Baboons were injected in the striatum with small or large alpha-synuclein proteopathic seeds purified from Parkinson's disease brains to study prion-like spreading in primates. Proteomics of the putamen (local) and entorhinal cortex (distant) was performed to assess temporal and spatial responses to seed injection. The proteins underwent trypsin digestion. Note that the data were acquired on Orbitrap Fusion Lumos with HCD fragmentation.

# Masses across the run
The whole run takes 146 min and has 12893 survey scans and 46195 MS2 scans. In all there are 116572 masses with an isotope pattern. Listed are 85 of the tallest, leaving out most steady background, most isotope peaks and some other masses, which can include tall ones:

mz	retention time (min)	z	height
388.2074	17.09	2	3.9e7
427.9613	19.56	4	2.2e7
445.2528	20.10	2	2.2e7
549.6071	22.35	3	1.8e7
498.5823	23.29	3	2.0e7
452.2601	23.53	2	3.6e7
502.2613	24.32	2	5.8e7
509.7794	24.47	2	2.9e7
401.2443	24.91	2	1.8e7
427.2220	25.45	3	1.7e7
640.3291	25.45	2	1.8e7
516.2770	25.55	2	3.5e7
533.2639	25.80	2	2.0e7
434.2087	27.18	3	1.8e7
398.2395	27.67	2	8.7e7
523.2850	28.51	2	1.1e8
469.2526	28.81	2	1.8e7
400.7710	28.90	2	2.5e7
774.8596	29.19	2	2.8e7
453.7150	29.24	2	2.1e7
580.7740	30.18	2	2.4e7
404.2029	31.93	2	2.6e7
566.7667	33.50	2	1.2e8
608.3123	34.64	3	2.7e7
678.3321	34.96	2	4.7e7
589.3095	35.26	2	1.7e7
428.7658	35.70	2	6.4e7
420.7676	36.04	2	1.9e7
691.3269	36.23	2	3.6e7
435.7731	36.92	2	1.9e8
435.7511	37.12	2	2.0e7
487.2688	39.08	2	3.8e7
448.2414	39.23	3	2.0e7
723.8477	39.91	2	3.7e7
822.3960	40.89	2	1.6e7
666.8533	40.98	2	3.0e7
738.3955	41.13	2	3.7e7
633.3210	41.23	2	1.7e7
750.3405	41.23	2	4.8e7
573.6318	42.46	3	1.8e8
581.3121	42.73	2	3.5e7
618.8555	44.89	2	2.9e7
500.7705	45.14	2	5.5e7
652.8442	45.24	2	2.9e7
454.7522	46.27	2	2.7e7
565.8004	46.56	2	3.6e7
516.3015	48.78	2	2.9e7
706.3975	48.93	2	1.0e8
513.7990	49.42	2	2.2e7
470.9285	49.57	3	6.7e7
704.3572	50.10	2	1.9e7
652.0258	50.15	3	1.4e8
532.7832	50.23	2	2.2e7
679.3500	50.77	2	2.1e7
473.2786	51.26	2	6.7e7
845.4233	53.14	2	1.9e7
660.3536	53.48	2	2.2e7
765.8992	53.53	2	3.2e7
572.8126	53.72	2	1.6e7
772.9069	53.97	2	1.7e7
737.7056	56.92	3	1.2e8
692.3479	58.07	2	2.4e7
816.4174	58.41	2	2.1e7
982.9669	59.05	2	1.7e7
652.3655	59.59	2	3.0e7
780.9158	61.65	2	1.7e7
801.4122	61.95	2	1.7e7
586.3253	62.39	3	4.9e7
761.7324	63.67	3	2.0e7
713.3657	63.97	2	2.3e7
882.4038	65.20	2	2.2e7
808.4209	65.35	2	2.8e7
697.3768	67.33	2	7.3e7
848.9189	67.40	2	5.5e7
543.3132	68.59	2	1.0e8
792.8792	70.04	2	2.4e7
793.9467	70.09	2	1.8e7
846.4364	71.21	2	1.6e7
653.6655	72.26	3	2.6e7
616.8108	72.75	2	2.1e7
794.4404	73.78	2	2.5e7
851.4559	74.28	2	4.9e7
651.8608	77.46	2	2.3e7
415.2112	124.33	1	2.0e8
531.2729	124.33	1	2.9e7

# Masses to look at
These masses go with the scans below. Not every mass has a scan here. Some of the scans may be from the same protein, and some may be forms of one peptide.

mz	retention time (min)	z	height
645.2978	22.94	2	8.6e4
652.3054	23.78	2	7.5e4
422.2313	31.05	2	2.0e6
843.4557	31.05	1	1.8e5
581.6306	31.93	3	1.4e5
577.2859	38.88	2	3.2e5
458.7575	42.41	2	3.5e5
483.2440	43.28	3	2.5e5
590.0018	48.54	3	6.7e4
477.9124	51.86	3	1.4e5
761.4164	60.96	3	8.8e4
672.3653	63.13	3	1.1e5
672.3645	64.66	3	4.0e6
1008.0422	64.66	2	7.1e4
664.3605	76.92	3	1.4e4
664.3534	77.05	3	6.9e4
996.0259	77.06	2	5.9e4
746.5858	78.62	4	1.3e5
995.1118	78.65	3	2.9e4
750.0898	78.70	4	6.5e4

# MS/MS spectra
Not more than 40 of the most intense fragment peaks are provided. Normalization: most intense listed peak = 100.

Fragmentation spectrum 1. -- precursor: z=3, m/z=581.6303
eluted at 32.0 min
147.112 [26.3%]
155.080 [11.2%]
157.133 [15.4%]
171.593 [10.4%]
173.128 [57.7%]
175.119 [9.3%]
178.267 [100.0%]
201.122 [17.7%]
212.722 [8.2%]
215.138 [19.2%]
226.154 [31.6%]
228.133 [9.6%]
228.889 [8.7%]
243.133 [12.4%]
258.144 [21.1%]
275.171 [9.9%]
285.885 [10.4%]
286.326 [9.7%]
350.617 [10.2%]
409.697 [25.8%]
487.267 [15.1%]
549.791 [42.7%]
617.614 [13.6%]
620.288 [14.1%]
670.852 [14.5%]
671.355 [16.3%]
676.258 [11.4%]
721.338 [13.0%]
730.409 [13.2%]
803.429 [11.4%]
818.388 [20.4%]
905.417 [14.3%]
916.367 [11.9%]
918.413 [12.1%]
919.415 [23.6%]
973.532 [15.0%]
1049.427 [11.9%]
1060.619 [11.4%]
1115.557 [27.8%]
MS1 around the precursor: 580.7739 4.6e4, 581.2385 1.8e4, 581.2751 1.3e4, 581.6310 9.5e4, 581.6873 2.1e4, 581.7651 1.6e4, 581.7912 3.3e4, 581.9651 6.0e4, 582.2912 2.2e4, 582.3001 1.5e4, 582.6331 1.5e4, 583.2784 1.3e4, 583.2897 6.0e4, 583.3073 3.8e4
Marked peaks:
| m/z | ion |
|---|---|
| 147.112 | y1 +K |
| 620.288 | y6 |
| 721.338 | y7 +T |
| 818.388 | y8 +P |
| 409.697 | y8 2+ |
| 905.417 | y9 +S |
| 1115.557 | y11 +PL |
| 670.852 | y13 2+ +PK |
| 201.122 | b2 +SL |
| 173.128 | a2 |
| 671.355 | y13 2+ 13C |
Suggested sequence: SLSDPKPLSPTAEDSAK
Confidence: 0.99

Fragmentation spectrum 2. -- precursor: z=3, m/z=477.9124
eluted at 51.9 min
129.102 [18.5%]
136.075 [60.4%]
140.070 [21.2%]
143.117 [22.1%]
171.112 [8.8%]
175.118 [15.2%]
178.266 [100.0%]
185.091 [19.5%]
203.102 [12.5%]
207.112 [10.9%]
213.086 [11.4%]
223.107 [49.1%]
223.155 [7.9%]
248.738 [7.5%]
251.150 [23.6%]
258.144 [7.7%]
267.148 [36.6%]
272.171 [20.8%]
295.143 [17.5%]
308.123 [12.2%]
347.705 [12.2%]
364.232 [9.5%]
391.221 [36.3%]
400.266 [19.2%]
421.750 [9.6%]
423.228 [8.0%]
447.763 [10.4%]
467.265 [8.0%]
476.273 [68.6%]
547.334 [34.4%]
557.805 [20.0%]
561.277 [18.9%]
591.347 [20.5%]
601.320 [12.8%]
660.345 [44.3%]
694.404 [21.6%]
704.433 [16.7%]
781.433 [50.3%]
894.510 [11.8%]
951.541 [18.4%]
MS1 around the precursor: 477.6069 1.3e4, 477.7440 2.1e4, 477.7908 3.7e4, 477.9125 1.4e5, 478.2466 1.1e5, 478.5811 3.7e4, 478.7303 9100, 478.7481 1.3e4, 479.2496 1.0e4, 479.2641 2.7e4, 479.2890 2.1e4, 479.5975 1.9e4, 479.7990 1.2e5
Marked peaks:
| m/z | ion |
|---|---|
| 175.118 | y1 +R |
| 272.171 | y2 +P |
| 400.266 | y3 +K |
| 547.334 | y4 +F |
| 694.404 | y5 +F |
| 347.705 | y5 2+ |
| 781.433 | y6 +S |
| 391.221 | y6 2+ |
| 894.510 | y7 +L |
| 447.763 | y7 2+ |
| 951.541 | y8 +G |
| 476.273 | y8 2+ |
| 557.805 | y9 2+ +Y |
| 601.320 | y10 2+ +S |
| 467.265 | y8-H2O 2+ |
| 213.086 | b2-H2O |
| 203.102 | a2 |
| 143.117 | int(GL-CO) |
| 171.112 | int(GL) |
| 258.144 | int(GLS) |
| 267.148 | int(FF-CO) |
| 295.143 | int(FF) |
| 308.123 | int(SYG) |
| 136.075 | Y immonium |
Suggested sequence: ETSYGLSFFKPR
Confidence: 0.99

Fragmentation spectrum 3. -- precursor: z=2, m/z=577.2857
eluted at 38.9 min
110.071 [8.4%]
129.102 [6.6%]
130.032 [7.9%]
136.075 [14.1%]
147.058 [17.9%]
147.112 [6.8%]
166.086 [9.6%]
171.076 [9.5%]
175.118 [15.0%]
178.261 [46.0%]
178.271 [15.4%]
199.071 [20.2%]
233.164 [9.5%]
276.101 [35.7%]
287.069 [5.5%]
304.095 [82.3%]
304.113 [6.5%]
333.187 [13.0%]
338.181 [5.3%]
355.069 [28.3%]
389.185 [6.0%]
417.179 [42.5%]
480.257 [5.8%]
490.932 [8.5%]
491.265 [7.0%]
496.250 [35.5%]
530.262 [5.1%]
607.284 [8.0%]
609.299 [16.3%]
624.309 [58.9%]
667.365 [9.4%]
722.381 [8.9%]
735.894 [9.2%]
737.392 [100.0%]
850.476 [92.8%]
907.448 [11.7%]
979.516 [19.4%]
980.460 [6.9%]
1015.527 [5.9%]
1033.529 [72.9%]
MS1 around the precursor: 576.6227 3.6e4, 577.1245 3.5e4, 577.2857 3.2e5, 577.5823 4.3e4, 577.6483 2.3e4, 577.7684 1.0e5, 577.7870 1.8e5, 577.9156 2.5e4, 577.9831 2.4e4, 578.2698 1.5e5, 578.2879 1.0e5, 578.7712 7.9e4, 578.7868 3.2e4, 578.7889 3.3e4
Marked peaks:
| m/z | ion |
|---|---|
| 175.118 | y1 +R |
| 333.187 | y3 +SA |
| 496.250 | y4 +Y |
| 624.309 | y5 +Q |
| 737.392 | y6 +L |
| 850.476 | y7 +I |
| 979.516 | y8 +E |
| 304.095 | b2 +C(pam)E |
| 417.179 | b3 +I |
| 530.262 | b4 +L |
| 607.284 | y5-NH3 |
| 147.058 | a1 |
| 276.101 | a2 |
| 389.185 | a3 |
| 136.075 | Y immonium |
Suggested sequence: C(pam)EILQYSAR
Confidence: 0.90

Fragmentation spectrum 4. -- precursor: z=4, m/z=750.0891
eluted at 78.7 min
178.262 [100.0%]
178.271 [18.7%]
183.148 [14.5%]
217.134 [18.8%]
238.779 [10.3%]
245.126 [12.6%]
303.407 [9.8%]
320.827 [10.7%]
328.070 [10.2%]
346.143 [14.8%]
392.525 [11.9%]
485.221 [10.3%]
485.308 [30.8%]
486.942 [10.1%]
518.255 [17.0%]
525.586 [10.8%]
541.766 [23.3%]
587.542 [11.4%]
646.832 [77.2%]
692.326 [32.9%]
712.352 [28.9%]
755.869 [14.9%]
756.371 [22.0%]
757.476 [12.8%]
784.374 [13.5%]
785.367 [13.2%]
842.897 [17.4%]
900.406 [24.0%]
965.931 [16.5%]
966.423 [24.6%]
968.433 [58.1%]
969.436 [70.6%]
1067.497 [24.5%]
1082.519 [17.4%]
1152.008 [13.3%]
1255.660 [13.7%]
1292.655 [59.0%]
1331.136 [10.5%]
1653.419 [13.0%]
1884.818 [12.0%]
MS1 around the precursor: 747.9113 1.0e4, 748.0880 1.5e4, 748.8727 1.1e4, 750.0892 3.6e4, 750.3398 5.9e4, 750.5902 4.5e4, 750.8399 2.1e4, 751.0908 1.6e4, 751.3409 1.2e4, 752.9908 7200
Marked peaks:
| m/z | ion |
|---|---|
| 518.255 | y4 |
| 969.436 | y8 |
| 485.221 | y8 2+ |
| 1082.519 | y9 +I |
| 541.766 | y9 2+ |
| 1292.655 | y11 +PL |
| 646.832 | y11 2+ |
| 712.352 | y12 2+ +M |
| 755.869 | y13 2+ +S |
| 842.897 | y14 2+ +C(pam) |
| 900.406 | y15 2+ +D |
| 965.931 | y16 2+ +M |
| 692.326 | b6 |
| 968.433 | b8 +FE |
| 1067.497 | b9 +V |
| 346.143 | int(VMD) |
| 756.371 | y13 2+ 13C |
Suggested sequence: DGKDYIFEVMDC(pam)SMPLIGEHQVEDR
Confidence: 0.40
Other candidates: another sequence or form - 0.60

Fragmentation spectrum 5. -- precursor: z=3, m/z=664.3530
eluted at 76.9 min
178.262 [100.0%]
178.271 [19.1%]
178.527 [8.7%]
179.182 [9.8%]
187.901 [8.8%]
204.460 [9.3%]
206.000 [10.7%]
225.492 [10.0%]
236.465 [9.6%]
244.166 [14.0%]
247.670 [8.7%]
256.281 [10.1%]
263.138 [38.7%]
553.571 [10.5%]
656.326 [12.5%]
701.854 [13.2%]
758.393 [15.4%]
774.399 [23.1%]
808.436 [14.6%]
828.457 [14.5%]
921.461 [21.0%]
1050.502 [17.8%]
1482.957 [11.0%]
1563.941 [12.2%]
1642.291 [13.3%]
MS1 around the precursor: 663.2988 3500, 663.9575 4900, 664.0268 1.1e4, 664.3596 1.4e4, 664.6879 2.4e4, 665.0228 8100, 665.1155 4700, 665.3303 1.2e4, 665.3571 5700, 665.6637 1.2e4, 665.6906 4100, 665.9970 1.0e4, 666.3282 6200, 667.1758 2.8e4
Marked peaks:
| m/z | ion |
|---|---|
| 244.166 | y2 +PK |
| 774.399 | y7 |
| 921.461 | y8 +F |
| 1050.502 | y9 +E |
| 828.457 | b7 |
| 656.326 | y6-NH3 |
Suggested sequence: YNQLPLVIEFTEQTAPK
Confidence: 0.90

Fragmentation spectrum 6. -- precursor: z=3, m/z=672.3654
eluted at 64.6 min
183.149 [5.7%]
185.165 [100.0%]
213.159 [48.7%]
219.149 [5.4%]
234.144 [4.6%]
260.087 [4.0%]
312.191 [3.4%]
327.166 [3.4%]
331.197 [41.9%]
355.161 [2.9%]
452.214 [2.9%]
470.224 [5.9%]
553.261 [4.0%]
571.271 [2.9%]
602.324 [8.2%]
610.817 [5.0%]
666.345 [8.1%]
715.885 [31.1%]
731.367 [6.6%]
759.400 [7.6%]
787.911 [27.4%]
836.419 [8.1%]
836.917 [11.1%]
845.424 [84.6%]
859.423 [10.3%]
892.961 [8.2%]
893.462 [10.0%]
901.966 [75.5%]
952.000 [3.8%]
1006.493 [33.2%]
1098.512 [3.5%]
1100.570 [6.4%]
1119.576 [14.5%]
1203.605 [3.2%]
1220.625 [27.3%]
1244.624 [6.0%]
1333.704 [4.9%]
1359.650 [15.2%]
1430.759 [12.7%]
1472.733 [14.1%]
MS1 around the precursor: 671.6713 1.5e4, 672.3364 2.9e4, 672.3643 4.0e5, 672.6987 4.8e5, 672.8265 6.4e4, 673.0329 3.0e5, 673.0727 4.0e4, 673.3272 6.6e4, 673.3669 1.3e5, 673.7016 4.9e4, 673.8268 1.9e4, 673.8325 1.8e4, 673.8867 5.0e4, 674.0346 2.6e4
Marked peaks:
| m/z | ion |
|---|---|
| 234.144 | y2 +SK |
| 331.197 | y3 +P |
| 602.324 | y5 +RD |
| 731.367 | y6 +E |
| 859.423 | y7 +Q |
| 1006.493 | y8 +F |
| 1119.576 | y9 +I |
| 1220.625 | y10 +T |
| 610.817 | y10 2+ |
| 1333.704 | y11 +I |
| 1430.759 | y12 +P |
| 715.885 | y12 2+ |
| 759.400 | y13 2+ +S |
| 787.911 | y14 2+ +G |
| 845.424 | y15 2+ +N(deam) |
| 901.966 | y16 2+ +I |
| 213.159 | b2 +LV |
| 1203.605 | y10-NH3 |
| 836.419 | y15-H2O 2+ |
| 836.917 | y15-NH3 2+ |
| 892.961 | y16-H2O 2+ |
| 185.165 | a2 |
| 260.087 | int(N(deam)GS) |
| 312.191 | int(PIT) |
| 893.462 | y16-H2O 2+ 13C |
Suggested sequence: LVIN(deam)GSPITIFQERDPSK
Confidence: 0.99

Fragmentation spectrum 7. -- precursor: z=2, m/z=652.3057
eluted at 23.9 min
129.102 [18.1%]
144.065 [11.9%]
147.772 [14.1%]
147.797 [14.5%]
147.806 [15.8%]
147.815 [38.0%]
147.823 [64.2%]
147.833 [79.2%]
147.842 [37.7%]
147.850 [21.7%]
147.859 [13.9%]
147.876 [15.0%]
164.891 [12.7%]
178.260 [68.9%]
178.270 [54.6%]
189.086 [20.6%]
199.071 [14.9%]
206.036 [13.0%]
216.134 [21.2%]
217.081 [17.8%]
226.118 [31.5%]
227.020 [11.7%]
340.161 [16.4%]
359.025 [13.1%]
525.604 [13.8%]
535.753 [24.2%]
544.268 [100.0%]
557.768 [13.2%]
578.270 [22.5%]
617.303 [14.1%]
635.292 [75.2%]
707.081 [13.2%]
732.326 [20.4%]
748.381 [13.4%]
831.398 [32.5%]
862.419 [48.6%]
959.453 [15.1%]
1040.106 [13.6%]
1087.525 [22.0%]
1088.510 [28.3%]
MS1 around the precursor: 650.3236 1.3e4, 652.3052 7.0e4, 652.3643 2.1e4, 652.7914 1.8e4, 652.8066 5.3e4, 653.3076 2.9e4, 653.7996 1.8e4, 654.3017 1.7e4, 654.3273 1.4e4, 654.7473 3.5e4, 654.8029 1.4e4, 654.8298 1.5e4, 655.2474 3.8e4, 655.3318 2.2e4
Marked peaks:
| m/z | ion |
|---|---|
| 578.270 | y5 |
| 635.292 | y6 +G |
| 748.381 | y7 +L |
| 862.419 | y8 +N |
| 1087.525 | y10 +PQ |
| 544.268 | y10 2+ |
| 217.081 | b2 +SE |
| 535.753 | y10-NH3 2+ |
| 199.071 | b2-H2O |
| 189.086 | a2 |
| 340.161 | int(PQN) |
Suggested sequence: SEPQNLGGTAC(cam)R(me)
Confidence: 0.35
Other candidates: another sequence or form - 0.65

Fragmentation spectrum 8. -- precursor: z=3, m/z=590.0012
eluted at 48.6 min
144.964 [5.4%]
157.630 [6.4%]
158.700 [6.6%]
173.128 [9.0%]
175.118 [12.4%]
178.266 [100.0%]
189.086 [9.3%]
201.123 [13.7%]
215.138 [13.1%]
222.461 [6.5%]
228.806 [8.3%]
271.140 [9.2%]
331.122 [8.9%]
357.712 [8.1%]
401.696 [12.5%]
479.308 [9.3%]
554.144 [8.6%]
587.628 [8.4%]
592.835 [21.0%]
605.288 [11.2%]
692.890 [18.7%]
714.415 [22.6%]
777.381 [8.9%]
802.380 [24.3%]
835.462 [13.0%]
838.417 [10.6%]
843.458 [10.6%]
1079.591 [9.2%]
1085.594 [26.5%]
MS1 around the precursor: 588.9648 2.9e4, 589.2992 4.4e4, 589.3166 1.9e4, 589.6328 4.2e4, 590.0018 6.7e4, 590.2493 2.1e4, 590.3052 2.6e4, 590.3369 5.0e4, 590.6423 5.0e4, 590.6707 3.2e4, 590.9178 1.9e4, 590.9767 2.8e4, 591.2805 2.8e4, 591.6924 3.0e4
Marked peaks:
| m/z | ion |
|---|---|
| 175.118 | y1 +R |
| 714.415 | y6 |
| 357.712 | y6 2+ |
| 843.458 | y7 +E |
| 1085.594 | y9 +GK(cam) |
| 592.835 | y10 2+ +V |
| 692.890 | y12 2+ +TV |
| 271.140 | b3 +VGN |
Suggested sequence: VGNLTVVGK(cam)EPESILR
Confidence: 0.40
Other candidates: another sequence or form - 0.60

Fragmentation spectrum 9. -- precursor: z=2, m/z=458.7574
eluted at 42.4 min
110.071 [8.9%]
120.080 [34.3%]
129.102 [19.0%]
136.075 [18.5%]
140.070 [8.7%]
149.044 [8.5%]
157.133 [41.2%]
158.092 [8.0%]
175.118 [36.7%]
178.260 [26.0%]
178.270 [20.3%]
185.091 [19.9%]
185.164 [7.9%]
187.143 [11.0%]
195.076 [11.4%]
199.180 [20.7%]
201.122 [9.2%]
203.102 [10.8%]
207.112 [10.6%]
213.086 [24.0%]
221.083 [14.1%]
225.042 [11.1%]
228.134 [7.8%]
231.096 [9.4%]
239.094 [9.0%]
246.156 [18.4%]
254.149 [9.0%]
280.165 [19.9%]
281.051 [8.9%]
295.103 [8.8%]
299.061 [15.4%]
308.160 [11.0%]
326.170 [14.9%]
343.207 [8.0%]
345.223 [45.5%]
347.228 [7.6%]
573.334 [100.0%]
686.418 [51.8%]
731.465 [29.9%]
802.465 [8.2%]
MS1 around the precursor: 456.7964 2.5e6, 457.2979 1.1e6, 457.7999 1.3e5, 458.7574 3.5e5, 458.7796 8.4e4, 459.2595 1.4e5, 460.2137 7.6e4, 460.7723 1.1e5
Marked peaks:
| m/z | ion |
|---|---|
| 175.118 | y1 +R |
| 246.156 | y2 +A |
| 345.223 | y3 +V |
| 573.334 | y5 +ID |
| 686.418 | y6 +L |
| 231.096 | b2 +ET |
| 158.092 | y1-NH3 |
| 213.086 | b2-H2O |
| 326.170 | b3-H2O |
| 203.102 | a2 |
Suggested sequence: ETLIDVAR
Confidence: 0.99

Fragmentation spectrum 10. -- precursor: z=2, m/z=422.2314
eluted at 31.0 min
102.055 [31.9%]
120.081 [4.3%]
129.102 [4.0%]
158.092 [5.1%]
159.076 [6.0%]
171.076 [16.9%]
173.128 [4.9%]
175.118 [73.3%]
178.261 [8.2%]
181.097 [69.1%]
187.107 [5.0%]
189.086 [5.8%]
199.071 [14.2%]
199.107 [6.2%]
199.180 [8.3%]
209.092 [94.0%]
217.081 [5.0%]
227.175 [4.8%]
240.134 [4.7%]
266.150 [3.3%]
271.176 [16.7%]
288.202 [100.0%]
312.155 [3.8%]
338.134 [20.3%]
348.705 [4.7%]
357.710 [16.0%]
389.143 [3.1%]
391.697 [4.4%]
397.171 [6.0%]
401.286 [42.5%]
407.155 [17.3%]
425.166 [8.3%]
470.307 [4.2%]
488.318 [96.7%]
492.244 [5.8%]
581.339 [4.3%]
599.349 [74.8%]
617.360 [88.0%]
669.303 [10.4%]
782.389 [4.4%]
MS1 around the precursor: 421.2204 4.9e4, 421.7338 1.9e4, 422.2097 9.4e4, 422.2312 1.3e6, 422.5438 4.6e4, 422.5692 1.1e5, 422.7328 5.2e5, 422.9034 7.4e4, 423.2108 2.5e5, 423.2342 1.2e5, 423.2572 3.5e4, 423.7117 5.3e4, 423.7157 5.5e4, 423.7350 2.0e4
Marked peaks:
| m/z | ion |
|---|---|
| 175.118 | y1 +R |
| 288.202 | y2 +L |
| 401.286 | y3 +I |
| 488.318 | y4 +S |
| 617.360 | y5 +E |
| 357.710 | y6 2+ +P |
| 158.092 | y1-NH3 |
| 271.176 | y2-NH3 |
| 470.307 | y4-H2O |
| 599.349 | y5-H2O |
| 348.705 | y6-H2O 2+ |
| 209.092 | b2-H2O |
| 338.134 | b3-H2O |
| 425.166 | b4-H2O |
| 102.055 | a1 |
| 199.107 | a2 |
| 189.086 | int(ES-CO) |
| 199.071 | int(ES-H2O) |
| 199.180 | int(IL-CO) |
| 217.081 | int(ES) |
| 227.175 | int(IL) |
Suggested sequence: EPESILR
Confidence: 0.98

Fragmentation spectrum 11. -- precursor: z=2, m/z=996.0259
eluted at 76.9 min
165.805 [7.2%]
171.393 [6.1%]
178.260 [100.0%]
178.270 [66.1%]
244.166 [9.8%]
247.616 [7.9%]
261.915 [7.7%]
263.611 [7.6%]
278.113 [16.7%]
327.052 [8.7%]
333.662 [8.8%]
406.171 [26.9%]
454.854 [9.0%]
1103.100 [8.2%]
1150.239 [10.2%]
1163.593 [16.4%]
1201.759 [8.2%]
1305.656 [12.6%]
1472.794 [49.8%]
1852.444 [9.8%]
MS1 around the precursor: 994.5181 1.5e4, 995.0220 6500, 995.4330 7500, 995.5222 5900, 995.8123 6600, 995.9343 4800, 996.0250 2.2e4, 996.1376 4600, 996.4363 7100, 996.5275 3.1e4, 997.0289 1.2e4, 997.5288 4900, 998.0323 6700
Marked peaks:
| m/z | ion |
|---|---|
| 244.166 | y2 +PK |
| 1163.593 | y10 |
| 1472.794 | y13 +PLV |
| 278.113 | b2 +YN |
| 406.171 | b3 +Q |
Suggested sequence: YNQLPLVIEFTEQTAPK
Confidence: 0.90

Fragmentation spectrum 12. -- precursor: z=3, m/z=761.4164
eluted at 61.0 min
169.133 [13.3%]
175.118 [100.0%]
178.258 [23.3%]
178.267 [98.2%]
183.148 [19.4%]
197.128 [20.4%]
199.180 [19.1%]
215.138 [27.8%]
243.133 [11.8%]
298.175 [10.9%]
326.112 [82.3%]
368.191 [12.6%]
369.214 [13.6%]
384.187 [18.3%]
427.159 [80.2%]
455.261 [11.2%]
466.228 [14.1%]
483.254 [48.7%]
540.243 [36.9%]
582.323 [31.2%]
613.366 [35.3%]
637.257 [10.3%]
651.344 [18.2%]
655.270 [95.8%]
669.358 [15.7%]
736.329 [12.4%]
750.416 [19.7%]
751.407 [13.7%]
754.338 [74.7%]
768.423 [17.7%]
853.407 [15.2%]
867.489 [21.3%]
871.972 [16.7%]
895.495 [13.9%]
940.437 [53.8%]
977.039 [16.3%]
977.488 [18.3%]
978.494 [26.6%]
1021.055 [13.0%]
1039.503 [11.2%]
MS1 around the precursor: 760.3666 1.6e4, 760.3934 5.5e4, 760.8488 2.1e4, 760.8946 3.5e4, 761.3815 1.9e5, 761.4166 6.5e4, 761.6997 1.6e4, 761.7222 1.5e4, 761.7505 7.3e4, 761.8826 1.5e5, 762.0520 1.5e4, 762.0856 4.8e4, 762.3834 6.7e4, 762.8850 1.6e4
Marked peaks:
| m/z | ion |
|---|---|
| 613.366 | y6 |
| 871.972 | y16 2+ |
| 977.039 | y18 2+ +PI |
| 243.133 | b2 +EL |
| 215.138 | a2 |
Suggested sequence: ELSPIAAQVDKEQLFPAAQVK
Confidence: 0.60
Other candidates: another sequence or form - 0.40

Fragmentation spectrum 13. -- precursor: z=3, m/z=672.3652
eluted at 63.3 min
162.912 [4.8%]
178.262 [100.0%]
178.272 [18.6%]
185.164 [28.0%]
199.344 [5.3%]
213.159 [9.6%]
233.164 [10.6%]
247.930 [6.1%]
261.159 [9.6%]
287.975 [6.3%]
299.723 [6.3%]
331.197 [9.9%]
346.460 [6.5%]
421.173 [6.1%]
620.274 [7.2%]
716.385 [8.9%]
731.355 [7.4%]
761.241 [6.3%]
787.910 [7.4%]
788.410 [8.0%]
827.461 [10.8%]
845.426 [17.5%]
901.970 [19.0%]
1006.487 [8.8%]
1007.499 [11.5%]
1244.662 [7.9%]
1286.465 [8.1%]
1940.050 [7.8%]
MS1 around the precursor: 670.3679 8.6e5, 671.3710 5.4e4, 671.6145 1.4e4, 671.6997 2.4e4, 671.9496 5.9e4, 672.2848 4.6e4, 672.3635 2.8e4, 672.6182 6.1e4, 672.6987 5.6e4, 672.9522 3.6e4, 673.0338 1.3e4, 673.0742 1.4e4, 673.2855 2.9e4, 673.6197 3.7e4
Same precursor as scan 6. The peaks in common include that scan's b2, y3, y6, y8, y14 2+, y15 2+ and y16 2+.
Marked peaks:
| m/z | ion |
|---|---|
| 331.197 | y3 +PSK |
| 731.355 | y6 +ERD |
| 1006.487 | y8 +FQ |
| 787.910 | y14 2+ |
| 845.426 | y15 2+ +N(deam) |
| 901.970 | y16 2+ +I |
| 213.159 | b2 +LV |
| 185.164 | a2 |
| 788.410 | y14 2+ 13C |
Suggested sequence: LVIN(deam)GSPITIFQERDPSK
Confidence: 0.85
Other candidates: another sequence or form - 0.15

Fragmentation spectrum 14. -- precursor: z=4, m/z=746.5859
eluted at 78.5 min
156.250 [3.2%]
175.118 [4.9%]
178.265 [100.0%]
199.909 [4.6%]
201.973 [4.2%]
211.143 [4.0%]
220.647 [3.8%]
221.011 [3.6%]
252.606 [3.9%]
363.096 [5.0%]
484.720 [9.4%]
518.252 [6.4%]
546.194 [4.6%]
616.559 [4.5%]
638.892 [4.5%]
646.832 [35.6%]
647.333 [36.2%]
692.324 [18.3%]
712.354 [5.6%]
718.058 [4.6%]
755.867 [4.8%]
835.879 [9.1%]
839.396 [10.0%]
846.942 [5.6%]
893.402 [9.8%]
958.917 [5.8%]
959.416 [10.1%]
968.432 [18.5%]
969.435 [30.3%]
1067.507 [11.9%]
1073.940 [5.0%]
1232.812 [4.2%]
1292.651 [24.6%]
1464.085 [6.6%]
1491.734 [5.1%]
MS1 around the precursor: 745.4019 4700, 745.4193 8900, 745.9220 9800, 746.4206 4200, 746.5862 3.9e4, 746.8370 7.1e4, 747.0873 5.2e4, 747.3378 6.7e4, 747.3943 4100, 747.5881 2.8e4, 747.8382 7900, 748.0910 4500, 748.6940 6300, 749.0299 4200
Marked peaks:
| m/z | ion |
|---|---|
| 175.118 | y1 +R |
| 518.252 | y4 +VED |
| 969.435 | y8 |
| 1292.651 | y11 +PLI |
| 646.832 | y11 2+ |
| 712.354 | y12 2+ +M |
| 755.867 | y13 2+ +S |
| 835.879 | y14 2+ +C(cam) |
| 893.402 | y15 2+ +D |
| 958.917 | y16 2+ +M |
| 692.324 | b6 |
| 839.396 | b7 +F |
| 968.432 | b8 +E |
| 484.720 | b8 2+ |
| 1067.507 | b9 +V |
| 211.143 | int(PL) |
| 363.096 | int(DC(cam)S) |
| 647.333 | y11 2+ 13C |
| 959.416 | y16 2+ 13C |
Suggested sequence: DGKDYIFEVMDC(cam)SMPLIGEHQVEDR
Confidence: 0.99

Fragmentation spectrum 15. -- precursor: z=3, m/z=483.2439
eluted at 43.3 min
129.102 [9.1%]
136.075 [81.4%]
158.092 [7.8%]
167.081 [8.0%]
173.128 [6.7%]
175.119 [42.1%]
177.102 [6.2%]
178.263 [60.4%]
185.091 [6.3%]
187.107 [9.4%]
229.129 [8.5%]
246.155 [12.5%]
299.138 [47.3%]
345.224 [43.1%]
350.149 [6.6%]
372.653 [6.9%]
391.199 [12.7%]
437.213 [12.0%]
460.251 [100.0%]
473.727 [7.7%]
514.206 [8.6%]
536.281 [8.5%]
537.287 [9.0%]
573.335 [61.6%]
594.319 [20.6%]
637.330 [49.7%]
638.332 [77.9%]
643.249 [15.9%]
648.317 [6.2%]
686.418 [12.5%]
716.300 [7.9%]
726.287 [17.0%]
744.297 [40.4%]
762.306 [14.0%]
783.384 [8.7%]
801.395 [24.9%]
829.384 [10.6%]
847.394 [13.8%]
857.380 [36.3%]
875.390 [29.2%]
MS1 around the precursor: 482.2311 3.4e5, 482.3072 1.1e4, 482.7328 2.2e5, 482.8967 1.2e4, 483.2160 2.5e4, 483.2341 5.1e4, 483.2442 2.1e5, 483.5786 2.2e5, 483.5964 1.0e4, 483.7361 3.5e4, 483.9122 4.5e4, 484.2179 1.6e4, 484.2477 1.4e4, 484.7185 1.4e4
Compared with scan 9, the neutral mass is about 531.21 Da heavier. The peaks in common include that scan's y1, y2, y3, y5 and y6. Shifted by that mass: scan 9's b2 to 762.306 (b6 here).
Marked peaks:
| m/z | ion |
|---|---|
| 175.119 | y1 +R |
| 246.155 | y2 +A |
| 345.224 | y3 +V |
| 460.251 | y4 +D |
| 573.335 | y5 +I |
| 686.418 | y6 +L |
| 594.319 | y10 2+ |
| 762.306 | b6 |
| 875.390 | b7 +L |
| 158.092 | y1-NH3 |
| 229.129 | y2-NH3 |
| 514.206 | b4-H2O |
| 643.249 | b5-H2O |
| 744.297 | b6-H2O |
| 372.653 | b6-H2O 2+ |
| 857.380 | b7-H2O |
| 847.394 | a7 |
Suggested sequence: EMDRETLIDVAR
Confidence: 0.99

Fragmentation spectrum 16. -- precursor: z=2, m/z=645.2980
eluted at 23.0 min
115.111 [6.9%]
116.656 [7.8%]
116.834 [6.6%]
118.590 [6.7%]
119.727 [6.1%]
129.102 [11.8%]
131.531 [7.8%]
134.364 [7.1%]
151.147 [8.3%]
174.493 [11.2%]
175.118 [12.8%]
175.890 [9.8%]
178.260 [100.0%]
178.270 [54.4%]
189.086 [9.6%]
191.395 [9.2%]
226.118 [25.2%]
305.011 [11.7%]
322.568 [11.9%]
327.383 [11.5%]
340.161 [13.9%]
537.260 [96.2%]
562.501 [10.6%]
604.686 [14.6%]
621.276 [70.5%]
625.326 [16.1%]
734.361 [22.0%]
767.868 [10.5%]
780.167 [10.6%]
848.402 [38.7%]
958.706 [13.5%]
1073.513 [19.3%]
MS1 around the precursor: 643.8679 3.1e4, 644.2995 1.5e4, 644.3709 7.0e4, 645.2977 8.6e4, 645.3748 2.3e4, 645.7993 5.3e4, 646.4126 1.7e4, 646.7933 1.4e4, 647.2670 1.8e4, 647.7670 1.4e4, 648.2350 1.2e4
Marked peaks:
| m/z | ion |
|---|---|
| 175.118 | y1 +R |
| 621.276 | y6 |
| 734.361 | y7 +L |
| 848.402 | y8 +N |
| 1073.513 | y10 +PQ |
| 537.260 | y10 2+ |
| 189.086 | a2 |
| 340.161 | int(PQN) |
Suggested sequence: SEPQNLGGTAC(cam)R
Confidence: 0.90

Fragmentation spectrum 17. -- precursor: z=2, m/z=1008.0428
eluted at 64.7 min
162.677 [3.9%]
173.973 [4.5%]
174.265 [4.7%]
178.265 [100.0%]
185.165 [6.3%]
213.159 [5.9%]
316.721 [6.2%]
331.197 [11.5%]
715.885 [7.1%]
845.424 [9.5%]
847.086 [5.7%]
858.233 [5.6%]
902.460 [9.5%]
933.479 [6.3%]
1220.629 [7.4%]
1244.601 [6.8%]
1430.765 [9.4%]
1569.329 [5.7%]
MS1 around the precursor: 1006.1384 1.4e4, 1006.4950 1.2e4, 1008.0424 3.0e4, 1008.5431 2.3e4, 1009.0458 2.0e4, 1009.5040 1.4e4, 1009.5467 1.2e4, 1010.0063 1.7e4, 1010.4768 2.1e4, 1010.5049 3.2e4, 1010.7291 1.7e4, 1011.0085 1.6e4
The same neutral mass as scan 13, in a different charge state. Shared peaks include scan 13's b2, y3 and y15 2+.
Marked peaks:
| m/z | ion |
|---|---|
| 331.197 | y3 +PSK |
| 1220.629 | y10 |
| 1430.765 | y12 +PI |
| 715.885 | y12 2+ |
| 845.424 | y15 2+ +N(deam)GS |
| 213.159 | b2 +LV |
| 185.165 | a2 |
Suggested sequence: LVIN(deam)GSPITIFQERDPSK
Confidence: 0.75
Other candidates: another sequence or form - 0.25

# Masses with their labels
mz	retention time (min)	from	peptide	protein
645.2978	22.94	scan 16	SEPQNLGGTAC(cam)R	RAB5B
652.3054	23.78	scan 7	SEPQNLGGTAC(cam)R(me) (only a guess)	RAB5B, if the peptide is right
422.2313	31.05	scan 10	EPESILR	GOT1
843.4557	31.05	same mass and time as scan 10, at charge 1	EPESILR	GOT1
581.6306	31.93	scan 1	SLSDPKPLSPTAEDSAK	Protein bassoon (A0A096NDF4)
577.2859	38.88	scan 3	C(pam)EILQYSAR	NDUFA10
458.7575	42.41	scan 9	ETLIDVAR	CCT6A
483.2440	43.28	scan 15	EMDRETLIDVAR	CCT6A
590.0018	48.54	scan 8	VGNLTVVGK(cam)EPESILR (only a guess)	GOT1, if the peptide is right
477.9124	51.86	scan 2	ETSYGLSFFKPR	SAMM50
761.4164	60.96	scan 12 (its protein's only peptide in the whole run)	ELSPIAAQVDKEQLFPAAQVK (uncertain)	ACADS, if the peptide is right (rests on one peptide)
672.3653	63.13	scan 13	LVIN(deam)GSPITIFQERDPSK	Glyceraldehyde-3-phosphate dehydrogenase (A0A096NGN6)
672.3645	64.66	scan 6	LVIN(deam)GSPITIFQERDPSK	Glyceraldehyde-3-phosphate dehydrogenase (A0A096NGN6)
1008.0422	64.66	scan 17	LVIN(deam)GSPITIFQERDPSK (uncertain)	Glyceraldehyde-3-phosphate dehydrogenase (A0A096NGN6), if the peptide is right
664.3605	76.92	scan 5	YNQLPLVIEFTEQTAPK	P4HB
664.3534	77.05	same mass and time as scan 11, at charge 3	YNQLPLVIEFTEQTAPK	P4HB
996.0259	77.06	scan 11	YNQLPLVIEFTEQTAPK	P4HB
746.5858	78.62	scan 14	DGKDYIFEVMDC(cam)SMPLIGEHQVEDR	SYN2
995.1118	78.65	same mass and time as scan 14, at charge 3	DGKDYIFEVMDC(cam)SMPLIGEHQVEDR	SYN2
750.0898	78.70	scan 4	DGKDYIFEVMDC(pam)SMPLIGEHQVEDR (only a guess)	SYN2, if the peptide is right

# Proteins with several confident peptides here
- Scans 9 and 15: 2 peptides of Chaperonin containing TCP1 subunit 6A (CCT6A, A0A096N0R4, Papio anubis). These scans cover residues 195-206 of its 584 residues.